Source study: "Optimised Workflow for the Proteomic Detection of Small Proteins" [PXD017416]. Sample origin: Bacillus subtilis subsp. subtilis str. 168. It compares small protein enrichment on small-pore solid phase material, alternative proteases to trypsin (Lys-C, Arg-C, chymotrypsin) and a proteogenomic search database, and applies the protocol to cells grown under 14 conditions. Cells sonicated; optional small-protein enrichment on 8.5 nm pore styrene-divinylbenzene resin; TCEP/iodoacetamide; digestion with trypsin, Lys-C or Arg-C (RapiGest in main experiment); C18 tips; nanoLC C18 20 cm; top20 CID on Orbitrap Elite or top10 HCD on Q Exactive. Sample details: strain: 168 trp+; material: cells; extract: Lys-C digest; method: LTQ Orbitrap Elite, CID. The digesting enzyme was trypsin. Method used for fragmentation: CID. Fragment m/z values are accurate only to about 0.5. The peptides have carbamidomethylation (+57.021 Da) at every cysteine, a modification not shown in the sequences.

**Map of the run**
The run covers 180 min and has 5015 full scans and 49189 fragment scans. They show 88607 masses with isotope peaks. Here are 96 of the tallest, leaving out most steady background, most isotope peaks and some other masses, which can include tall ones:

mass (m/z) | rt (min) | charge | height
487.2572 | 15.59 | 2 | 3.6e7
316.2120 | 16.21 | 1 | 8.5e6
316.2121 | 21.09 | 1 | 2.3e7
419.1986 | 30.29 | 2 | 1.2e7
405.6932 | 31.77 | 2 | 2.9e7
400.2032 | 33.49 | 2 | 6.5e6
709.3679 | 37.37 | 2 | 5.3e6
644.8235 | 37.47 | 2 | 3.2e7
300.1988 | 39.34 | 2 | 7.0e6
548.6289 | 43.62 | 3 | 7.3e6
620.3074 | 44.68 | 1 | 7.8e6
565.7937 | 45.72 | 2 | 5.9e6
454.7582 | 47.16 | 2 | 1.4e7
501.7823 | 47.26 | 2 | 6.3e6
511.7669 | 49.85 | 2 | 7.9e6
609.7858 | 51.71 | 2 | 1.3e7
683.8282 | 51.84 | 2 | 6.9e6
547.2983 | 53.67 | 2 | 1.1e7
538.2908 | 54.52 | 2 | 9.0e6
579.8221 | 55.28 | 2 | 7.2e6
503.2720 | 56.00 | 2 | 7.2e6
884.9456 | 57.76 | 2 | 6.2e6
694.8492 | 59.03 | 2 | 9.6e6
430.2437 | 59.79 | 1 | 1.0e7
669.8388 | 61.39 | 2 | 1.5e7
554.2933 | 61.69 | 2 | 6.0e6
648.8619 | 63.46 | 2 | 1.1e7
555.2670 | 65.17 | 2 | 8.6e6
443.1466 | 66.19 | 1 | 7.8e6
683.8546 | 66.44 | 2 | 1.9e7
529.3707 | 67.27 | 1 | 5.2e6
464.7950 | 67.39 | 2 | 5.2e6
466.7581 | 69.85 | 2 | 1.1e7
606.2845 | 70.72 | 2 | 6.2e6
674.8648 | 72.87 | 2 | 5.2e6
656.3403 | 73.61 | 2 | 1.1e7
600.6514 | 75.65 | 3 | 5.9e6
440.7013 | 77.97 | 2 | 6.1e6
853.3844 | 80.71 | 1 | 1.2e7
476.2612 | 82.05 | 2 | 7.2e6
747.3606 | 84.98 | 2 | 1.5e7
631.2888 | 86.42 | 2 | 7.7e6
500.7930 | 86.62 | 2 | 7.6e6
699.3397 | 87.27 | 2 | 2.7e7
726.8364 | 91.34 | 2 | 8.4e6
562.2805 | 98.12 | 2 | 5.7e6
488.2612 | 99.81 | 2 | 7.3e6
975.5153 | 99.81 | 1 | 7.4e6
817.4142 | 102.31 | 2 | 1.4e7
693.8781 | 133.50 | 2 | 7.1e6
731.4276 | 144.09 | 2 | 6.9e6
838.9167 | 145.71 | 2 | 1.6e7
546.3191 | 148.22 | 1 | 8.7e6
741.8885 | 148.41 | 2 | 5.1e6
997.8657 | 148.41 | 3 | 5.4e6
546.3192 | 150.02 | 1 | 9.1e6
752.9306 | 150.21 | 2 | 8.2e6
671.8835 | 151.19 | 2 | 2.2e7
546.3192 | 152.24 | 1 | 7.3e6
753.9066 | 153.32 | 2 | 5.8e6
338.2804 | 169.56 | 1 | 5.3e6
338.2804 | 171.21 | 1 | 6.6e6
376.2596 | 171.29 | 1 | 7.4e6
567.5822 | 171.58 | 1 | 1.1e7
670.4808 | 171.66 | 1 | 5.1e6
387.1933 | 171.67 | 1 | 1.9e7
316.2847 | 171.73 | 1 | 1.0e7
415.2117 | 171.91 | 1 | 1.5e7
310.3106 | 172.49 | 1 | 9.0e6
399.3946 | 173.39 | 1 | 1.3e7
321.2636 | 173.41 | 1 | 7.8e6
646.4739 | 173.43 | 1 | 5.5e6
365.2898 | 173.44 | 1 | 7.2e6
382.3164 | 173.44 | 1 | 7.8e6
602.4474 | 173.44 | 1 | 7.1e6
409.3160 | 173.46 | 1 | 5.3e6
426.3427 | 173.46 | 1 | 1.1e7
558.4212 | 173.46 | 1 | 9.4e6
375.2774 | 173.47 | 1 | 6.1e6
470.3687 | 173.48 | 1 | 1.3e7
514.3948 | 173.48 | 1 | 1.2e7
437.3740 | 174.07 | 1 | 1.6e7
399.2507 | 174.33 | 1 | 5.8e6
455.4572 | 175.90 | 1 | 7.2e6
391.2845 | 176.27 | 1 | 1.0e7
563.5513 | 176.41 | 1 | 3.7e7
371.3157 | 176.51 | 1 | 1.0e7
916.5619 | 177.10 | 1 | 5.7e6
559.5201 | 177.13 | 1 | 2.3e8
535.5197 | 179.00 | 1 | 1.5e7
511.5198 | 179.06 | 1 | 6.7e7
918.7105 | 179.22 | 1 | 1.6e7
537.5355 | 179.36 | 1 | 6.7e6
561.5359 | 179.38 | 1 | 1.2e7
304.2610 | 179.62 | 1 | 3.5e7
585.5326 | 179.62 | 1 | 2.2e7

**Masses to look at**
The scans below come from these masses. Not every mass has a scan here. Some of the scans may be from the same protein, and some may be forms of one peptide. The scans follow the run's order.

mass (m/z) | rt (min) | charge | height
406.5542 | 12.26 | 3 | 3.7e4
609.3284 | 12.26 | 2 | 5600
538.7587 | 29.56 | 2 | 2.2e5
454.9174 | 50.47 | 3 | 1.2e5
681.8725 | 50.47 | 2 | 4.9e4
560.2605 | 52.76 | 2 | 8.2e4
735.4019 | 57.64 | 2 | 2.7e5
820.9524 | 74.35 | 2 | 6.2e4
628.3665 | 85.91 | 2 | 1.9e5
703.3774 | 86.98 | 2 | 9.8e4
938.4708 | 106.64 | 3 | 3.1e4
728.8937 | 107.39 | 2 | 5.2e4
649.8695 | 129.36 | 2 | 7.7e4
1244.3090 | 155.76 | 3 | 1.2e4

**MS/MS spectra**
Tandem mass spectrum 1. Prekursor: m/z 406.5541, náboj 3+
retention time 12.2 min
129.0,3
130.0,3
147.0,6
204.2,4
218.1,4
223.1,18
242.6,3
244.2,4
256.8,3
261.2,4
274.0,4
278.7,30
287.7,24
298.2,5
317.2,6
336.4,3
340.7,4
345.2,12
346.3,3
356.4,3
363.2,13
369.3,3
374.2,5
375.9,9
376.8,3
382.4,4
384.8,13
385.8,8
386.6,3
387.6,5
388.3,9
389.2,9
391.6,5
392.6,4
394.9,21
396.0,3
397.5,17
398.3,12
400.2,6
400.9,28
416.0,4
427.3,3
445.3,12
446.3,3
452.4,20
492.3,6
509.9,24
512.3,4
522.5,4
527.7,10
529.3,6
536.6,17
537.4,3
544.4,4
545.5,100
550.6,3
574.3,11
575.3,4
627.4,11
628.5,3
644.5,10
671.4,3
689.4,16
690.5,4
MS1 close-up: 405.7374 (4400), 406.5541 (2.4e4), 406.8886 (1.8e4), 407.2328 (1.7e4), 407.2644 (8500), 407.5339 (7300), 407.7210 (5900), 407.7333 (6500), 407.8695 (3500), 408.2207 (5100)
Likeliest peptide: KADTLDEARAK
Match confidence: secure
Alternatives: nothing close
Peak annotations: y1 at 147.0 | y2 at 218.1 | y5-H2O++ at 278.7 | y5++ at 287.7 | y6++ at 345.2 | y3 at 374.2 | a4 at 388.3 | parent-H2O+++ at 400.9 | y4 at 445.3 | y4 M+1 at 446.3 | y8++ at 452.4 | y9++ at 509.9 | b5 at 529.3 | b10++ or y10-H2O++ at 536.6 | y10++ at 545.5 | y5 at 574.3 | y5 M+1 at 575.3 | b6 at 644.5 | y6 at 689.4 | y6 M+1 at 690.5

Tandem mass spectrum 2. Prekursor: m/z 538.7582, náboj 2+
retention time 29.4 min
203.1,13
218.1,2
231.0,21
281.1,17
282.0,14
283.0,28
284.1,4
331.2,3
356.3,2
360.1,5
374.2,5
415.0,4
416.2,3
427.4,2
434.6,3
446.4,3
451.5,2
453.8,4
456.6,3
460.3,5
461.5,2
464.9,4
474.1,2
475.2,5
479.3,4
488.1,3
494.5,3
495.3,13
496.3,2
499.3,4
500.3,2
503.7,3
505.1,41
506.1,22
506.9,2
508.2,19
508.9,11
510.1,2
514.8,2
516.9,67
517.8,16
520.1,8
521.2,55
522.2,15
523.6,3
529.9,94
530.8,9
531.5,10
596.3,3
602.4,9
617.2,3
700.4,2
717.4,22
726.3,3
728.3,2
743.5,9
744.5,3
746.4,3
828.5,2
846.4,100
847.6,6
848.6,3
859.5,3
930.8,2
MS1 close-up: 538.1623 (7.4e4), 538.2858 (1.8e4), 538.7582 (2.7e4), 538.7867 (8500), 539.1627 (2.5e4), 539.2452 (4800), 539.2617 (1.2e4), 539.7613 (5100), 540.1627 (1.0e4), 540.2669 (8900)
Likeliest peptide: TEEDAAELAK
Match confidence: secure
Alternatives: nothing close
Peak annotations: a2 at 203.1 | b2 at 231.0 | y3 at 331.2 | b3 at 360.1 | y4 at 460.3 | b4 at 475.2 | parent-H2O++ at 529.9 | y5 at 531.5 | y6 at 602.4 | y7-NH3 at 700.4 | y7 at 717.4 | b7-H2O at 728.3 | b7 at 746.4 | y8-H2O at 828.5 | y8 at 846.4 | y8 M+1 at 847.6 | b8 at 859.5

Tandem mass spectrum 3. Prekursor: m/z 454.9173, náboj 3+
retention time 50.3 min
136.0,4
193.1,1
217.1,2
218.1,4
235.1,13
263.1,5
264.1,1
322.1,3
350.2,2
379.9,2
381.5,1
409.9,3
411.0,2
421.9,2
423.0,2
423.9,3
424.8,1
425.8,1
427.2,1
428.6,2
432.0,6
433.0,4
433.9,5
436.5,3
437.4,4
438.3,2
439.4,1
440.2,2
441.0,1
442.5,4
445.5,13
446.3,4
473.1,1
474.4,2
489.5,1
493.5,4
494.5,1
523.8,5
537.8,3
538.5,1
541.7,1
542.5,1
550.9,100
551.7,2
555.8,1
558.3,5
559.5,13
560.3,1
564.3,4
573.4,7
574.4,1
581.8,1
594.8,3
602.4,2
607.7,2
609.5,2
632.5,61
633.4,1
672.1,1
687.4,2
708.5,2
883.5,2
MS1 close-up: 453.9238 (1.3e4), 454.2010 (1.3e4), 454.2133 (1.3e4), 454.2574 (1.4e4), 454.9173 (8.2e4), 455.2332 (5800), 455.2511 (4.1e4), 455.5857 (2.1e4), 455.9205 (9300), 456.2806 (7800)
Likeliest peptide: VYDNIRIAAEAK
Match confidence: secure
Alternatives: nothing close
Peak annotations: Imm-Y at 136.0 | y2 at 218.1 | a2 at 235.1 | b2 at 263.1 | a3 at 350.2 | y7++ at 379.9 | y8++ at 436.5 | y9++ at 493.5 | y10++ at 550.9 | b10++ at 573.4 | y11++ at 632.5

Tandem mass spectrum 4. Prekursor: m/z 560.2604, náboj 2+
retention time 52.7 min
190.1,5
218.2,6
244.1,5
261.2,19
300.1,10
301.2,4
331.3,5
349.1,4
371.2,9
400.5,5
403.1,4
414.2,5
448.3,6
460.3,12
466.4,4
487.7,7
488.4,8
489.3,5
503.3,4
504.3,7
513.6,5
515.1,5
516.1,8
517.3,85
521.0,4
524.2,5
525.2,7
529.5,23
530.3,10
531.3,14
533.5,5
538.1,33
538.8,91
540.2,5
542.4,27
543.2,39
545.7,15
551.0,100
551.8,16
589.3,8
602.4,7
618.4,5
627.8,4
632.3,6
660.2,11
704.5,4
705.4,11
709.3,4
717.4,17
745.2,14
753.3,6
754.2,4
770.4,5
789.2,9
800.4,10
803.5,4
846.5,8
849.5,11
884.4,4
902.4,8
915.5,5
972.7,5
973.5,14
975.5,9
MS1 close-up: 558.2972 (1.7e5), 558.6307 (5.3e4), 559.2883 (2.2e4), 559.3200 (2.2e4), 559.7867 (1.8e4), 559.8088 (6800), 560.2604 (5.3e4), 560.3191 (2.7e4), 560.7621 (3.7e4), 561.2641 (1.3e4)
Compared with scan 2, the neutral mass is about 43.00 Da heavier. The peaks in common include that scan's y3, y4, y5, y6, y7 and y8. Shifted by that mass: scan 2's b3 to 403.1, b7 to 789.2, b8 to 902.4.
Likeliest peptide: (carb)-TEEDAAELAK
Match confidence: probable
Alternatives: nothing close
Peak annotations: y2 at 218.2 | y3 at 331.3 | b3 at 403.1 | y4 at 460.3 | y9++ at 488.4 | y5 at 531.3 | parent-H2O++ at 551.0 | b5 at 589.3 | y6 at 602.4 | a6 at 632.3 | b6 at 660.2 | y7 at 717.4 | b7 at 789.2 | y8 at 846.5 | b8-H2O at 884.4 | b8 at 902.4 | b9 at 973.5 | y9 at 975.5

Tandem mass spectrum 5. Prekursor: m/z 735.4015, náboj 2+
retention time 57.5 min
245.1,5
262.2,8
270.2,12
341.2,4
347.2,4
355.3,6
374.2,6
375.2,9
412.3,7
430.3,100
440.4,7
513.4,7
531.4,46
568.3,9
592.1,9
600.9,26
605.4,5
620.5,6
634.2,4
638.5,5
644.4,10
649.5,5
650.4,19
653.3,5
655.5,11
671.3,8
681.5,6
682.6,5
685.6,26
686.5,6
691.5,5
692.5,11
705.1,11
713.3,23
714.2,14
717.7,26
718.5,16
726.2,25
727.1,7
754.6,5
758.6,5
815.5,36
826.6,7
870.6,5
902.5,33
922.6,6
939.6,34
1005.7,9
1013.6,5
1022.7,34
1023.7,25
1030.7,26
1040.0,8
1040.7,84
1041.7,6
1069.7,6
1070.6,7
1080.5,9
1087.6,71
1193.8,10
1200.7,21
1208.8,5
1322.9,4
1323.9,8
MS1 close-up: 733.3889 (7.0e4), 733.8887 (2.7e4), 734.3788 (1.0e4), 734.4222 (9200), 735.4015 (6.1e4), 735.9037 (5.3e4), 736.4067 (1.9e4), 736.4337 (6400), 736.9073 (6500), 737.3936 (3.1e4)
Likeliest peptide: VAVIGQSGNLTPADK
Match confidence: secure
Alternatives: nothing close
Peak annotations: y2-NH3 at 245.1 | y2 at 262.2 | b3 at 270.2 | a4 at 355.3 | y4 at 430.3 | b5 at 440.4 | y5-H2O at 513.4 | y5 at 531.4 | b6 at 568.3 | y12-H2O++ at 592.1 | y12++ at 600.9 | b7-NH3 at 638.5 | y6 at 644.4 | y13++ at 650.4 | b7 at 655.5 | y7 at 758.6 | y8 at 815.5 | b9 at 826.6 | y9 at 902.5 | b10-NH3 at 922.6 | b10 at 939.6 | y10-NH3 at 1013.6 | b11-H2O at 1022.7 | b11-H2O M+1 at 1023.7 | y10 at 1030.7 | b11 at 1040.7 | b11 M+1 at 1041.7 | y11-H2O at 1069.7 | y11-NH3 at 1070.6 | y11 at 1087.6 | y12 at 1200.7 | b13 at 1208.8

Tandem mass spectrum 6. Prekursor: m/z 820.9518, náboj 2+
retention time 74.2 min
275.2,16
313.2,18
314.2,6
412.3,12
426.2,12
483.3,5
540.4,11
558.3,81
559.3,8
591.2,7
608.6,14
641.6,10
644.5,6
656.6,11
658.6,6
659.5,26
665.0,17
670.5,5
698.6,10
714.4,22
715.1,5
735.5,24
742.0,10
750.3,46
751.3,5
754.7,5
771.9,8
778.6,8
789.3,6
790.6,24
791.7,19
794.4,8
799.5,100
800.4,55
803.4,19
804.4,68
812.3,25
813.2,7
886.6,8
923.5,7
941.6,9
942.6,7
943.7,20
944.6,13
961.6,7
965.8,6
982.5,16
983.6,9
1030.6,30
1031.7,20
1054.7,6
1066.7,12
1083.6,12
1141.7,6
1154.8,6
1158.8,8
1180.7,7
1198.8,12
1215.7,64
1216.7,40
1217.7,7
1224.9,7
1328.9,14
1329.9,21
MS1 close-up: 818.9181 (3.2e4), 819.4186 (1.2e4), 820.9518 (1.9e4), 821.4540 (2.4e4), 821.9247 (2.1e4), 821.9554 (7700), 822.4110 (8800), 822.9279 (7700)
Likeliest peptide: (carb)-VAVIGQSGNLTPADKK
Match confidence: probable
Alternatives: nothing close
Peak annotations: y2 at 275.2 | b3 at 313.2 | b4 at 426.2 | b5 at 483.3 | y5-H2O at 540.4 | y5 at 558.3 | y5 M+1 at 559.3 | y12++ at 608.6 | y6 at 659.5 | y13++ at 665.0 | a7 at 670.5 | b7 at 698.6 | y14++ at 714.4 | y15++ at 750.3 | parent-H2O++ at 812.3 | y8 at 886.6 | y9 at 943.7 | y9 M+1 at 944.6 | b10 at 982.5 | b10 M+1 at 983.6 | y10 at 1030.6 | y10 M+1 at 1031.7 | b11-NH3 at 1066.7 | b11 at 1083.6 | y11-NH3 at 1141.7 | y11 at 1158.8 | b12 at 1180.7 | y12 at 1215.7 | y12 M+1 at 1216.7 | y13 at 1328.9

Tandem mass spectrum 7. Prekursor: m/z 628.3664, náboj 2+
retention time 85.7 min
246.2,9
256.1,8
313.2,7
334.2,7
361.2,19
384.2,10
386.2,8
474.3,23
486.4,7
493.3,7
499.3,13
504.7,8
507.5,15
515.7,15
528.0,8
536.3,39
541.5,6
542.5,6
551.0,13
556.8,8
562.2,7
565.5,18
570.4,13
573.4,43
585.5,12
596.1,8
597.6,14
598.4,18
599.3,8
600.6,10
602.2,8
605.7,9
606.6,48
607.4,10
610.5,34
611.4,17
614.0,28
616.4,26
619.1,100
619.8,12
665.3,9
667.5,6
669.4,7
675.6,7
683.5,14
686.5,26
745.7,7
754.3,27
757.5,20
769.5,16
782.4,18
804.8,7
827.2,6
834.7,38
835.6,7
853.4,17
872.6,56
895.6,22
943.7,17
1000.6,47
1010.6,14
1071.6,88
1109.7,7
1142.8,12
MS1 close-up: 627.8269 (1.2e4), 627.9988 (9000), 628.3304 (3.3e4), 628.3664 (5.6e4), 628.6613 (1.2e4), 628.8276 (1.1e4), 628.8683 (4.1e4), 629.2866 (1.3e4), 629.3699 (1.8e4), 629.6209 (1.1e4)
Likeliest peptide: IAAGADAIVLDVK
Match confidence: secure
Alternatives: nothing close
Peak annotations: y2 at 246.2 | b3 at 256.1 | b4 at 313.2 | y3 at 361.2 | b5 at 384.2 | y4 at 474.3 | b6 at 499.3 | y11++ at 536.3 | b7 at 570.4 | y5 at 573.4 | parent-H2O++ at 619.1 | b8-H2O at 665.3 | y6-NH3 at 669.4 | b8 at 683.5 | y6 at 686.5 | y7 at 757.5 | b9 at 782.4 | y8 at 872.6 | b10 at 895.6 | y9 at 943.7 | y10 at 1000.6 | b11 at 1010.6 | y11 at 1071.6 | b12 at 1109.7 | y12 at 1142.8

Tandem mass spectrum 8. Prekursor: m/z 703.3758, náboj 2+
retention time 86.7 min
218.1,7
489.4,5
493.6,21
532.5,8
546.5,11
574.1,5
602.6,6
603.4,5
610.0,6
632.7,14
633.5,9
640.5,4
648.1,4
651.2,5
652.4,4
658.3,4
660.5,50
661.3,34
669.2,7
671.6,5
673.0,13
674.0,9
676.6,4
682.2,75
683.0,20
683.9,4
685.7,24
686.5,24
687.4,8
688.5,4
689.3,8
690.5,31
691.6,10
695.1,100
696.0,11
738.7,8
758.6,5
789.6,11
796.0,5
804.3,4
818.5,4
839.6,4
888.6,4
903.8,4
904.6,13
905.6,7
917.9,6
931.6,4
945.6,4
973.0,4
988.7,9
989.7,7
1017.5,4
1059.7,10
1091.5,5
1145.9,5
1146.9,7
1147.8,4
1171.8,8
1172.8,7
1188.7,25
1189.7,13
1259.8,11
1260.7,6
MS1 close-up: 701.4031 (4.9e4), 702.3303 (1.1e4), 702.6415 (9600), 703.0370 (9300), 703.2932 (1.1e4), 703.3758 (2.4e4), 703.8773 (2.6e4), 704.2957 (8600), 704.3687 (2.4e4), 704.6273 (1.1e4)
Compared with scan 3, this peptide measures about 43.01 Da heavier. The peaks in common include scan 3's y2, y9++ and y11++.
Likeliest peptide: (carb)-VYDNIRIAAEAK
Match confidence: probable
Alternatives: nothing close
Peak annotations: y2 at 218.1 | y5 at 489.4 | y9++ at 493.6 | y6 at 602.6 | y11++ at 632.7 | y7 at 758.6 | b6 at 804.3 | b8 at 988.7 | b8 M+1 at 989.7 | b9 at 1059.7 | b10-NH3 at 1171.8 | b10-NH3 M+1 at 1172.8 | b10 at 1188.7 | b10 M+1 at 1189.7 | b11 at 1259.8 | b11 M+1 at 1260.7

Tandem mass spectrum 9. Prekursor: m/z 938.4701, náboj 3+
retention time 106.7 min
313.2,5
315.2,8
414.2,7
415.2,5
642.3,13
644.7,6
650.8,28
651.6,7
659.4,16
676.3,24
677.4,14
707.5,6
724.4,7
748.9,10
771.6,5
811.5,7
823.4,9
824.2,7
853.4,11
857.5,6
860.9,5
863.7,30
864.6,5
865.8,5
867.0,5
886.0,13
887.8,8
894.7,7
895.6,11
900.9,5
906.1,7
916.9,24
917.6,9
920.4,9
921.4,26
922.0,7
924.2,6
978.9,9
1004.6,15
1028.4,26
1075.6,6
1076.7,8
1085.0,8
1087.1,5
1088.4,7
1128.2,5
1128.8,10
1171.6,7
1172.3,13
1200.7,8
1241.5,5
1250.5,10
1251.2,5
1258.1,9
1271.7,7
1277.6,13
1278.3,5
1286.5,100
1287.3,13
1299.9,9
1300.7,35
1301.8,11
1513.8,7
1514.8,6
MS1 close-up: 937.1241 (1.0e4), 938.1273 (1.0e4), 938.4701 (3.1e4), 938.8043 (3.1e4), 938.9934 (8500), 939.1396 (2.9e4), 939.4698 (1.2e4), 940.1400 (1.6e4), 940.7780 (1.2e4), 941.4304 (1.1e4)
Likeliest peptide: NQGGDSSIVDDPSKLPQAAYQIDVPAK
Match confidence: secure
Alternatives: nothing close
Peak annotations: y3 at 315.2 | y4 at 414.2 | y6 at 642.3 | y12++ at 650.8 | y13++ at 707.5 | y14++ at 771.6 | y16++ at 863.7 | y17++ at 921.4 | y18++ at 978.9 | y9 at 1004.6 | y19++ at 1028.4 | y10 at 1075.6 | y20++ at 1085.0 | b11 at 1088.4 | y21++ at 1128.2 | y22++ at 1171.6 | b23++ at 1200.7 | b24++ at 1250.5 | y24++ at 1258.1 | y25++ at 1286.5 | y12 at 1300.7 | y12 M+1 at 1301.8 | b15 at 1513.8 | b15 M+1 at 1514.8

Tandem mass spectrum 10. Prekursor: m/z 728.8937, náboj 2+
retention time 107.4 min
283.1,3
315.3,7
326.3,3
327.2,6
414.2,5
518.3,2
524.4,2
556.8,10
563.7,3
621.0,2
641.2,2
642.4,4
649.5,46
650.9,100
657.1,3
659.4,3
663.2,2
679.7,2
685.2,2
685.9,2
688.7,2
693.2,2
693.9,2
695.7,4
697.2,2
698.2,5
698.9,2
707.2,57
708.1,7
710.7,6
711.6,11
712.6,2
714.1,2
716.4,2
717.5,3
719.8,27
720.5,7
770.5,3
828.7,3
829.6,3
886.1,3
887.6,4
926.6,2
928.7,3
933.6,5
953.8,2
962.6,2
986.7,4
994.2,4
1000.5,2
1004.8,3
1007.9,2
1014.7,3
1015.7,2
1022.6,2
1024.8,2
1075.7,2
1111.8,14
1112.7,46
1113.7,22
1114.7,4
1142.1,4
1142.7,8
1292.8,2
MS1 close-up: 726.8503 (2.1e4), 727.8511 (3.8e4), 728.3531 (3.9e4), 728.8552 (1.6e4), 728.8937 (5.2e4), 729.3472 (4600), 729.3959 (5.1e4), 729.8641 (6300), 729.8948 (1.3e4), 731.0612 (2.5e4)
Against scan 9, this peptide measures about 1356.62 Da lighter. The peaks in common include scan 9's y3, y4, y6, y10 and y12++.
Likeliest peptide: (carb)-LPQAAYQIDVPAK
Match confidence: probable
Alternatives: nothing close
Peak annotations: y3 at 315.3 | y4 at 414.2 | b5 at 524.4 | y6 at 642.4 | y12++ at 650.9 | a6 at 659.4 | parent-H2O++ at 719.8 | y7 at 770.5 | b8 at 928.7 | y8 at 933.6 | y9-H2O at 986.7 | y10 at 1075.7 | b10 at 1142.7

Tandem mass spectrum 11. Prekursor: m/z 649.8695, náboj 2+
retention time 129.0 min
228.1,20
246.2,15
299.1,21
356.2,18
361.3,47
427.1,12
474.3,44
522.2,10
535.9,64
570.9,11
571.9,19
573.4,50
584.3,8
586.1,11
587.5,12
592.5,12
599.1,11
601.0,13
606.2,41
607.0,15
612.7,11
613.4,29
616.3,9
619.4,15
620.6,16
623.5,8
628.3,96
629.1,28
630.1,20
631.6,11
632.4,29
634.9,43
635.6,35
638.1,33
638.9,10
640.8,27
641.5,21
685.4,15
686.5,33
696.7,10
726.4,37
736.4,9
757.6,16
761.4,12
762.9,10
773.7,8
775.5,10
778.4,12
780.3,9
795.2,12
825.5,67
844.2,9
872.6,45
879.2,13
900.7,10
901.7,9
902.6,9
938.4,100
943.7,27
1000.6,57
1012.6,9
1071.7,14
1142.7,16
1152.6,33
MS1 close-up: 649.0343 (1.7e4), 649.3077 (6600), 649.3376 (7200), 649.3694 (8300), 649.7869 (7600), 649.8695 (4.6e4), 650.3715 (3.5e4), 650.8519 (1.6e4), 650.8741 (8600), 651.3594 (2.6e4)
Against scan 7, this peptide measures about 43.01 Da heavier. Shared peaks include scan 7's y5, y6, y7, y8, y9, y10, y11 and y12. Moved by the same mass: that scan's b3 to 299.1, b4 to 356.2, b5 to 427.1, b7 to 613.4, b8 to 726.4.
Likeliest peptide: (carb)-IAAGADAIVLDVK
Match confidence: probable
Alternatives: nothing close
Peak annotations: b2 at 228.1 | y2 at 246.2 | b3 at 299.1 | b4 at 356.2 | y3 at 361.3 | b5 at 427.1 | y4 at 474.3 | y12++ at 571.9 | y5 at 573.4 | b7 at 613.4 | parent-H2O++ at 640.8 | y6 at 686.5 | b8 at 726.4 | y7 at 757.6 | b9 at 825.5 | y8 at 872.6 | y9 at 943.7 | y10 at 1000.6 | y11 at 1071.7 | y12 at 1142.7 | b12 at 1152.6

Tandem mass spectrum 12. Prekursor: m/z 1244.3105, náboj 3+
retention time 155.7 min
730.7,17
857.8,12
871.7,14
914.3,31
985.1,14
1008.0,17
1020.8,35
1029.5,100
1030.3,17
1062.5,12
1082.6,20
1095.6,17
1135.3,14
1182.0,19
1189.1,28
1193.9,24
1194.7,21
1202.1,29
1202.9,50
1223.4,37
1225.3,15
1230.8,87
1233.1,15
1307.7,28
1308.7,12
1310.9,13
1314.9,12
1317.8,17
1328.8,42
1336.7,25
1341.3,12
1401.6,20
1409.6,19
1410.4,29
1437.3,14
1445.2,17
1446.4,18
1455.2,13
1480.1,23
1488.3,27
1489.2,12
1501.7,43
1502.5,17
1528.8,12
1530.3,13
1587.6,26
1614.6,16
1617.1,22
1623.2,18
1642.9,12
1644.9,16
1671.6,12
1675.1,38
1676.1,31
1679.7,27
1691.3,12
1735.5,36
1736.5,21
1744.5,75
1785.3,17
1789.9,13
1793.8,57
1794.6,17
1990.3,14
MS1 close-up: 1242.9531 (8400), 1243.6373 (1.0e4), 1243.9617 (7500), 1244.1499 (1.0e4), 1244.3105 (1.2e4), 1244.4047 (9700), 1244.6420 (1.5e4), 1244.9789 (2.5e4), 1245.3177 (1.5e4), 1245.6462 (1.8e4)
Likeliest peptide: (carb)-AMVRIGNNVGRQTMAVISDMSQPLGFAIGNALEVK
Match confidence: outside chance
Alternatives: nothing close
Peak annotations: b16++ at 871.7 | y9 at 914.3 | b22++ at 1202.1 | b24++ at 1307.7 | y13-H2O at 1310.9 | y13 at 1328.8 | b26++ at 1409.6 | b28++ at 1501.7 | b15 at 1642.9 | y16 at 1675.1 | y16 M+1 at 1676.1 | y17 at 1789.9

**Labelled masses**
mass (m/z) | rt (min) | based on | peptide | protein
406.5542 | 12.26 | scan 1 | KADTLDEARAK | pdp
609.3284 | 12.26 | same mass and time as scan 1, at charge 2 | KADTLDEARAK | pdp
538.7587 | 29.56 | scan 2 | TEEDAAELAK | pdp
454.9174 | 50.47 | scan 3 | VYDNIRIAAEAK | pdp
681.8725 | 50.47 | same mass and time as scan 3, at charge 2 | VYDNIRIAAEAK | pdp
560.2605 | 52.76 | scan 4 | (carb)-TEEDAAELAK | pdp
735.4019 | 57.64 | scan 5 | VAVIGQSGNLTPADK | pdp
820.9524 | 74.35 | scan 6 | (carb)-VAVIGQSGNLTPADKK | pdp
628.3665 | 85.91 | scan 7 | IAAGADAIVLDVK | pdp
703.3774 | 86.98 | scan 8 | (carb)-VYDNIRIAAEAK | pdp
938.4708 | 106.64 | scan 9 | NQGGDSSIVDDPSKLPQAAYQIDVPAK | pdp
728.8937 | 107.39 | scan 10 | (carb)-LPQAAYQIDVPAK | pdp
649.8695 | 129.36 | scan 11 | (carb)-IAAGADAIVLDVK | pdp
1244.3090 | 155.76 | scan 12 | (carb)-AMVRIGNNVGRQTMAVISDMSQPLGFAIGNALEVK (only a guess) | pdp, if the peptide is right

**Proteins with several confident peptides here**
- Scans 1, 2, 3, 4, 5, 6, 7, 8, 9, 10 and 11: 8 peptides of Pyrimidine-nucleoside phosphorylase (pdp, P39142). These scans cover residues 148-163, 189-201, 210-219, 285-295, 315-341 and 411-422 of its 433 residues. Scan 12 may belong here too.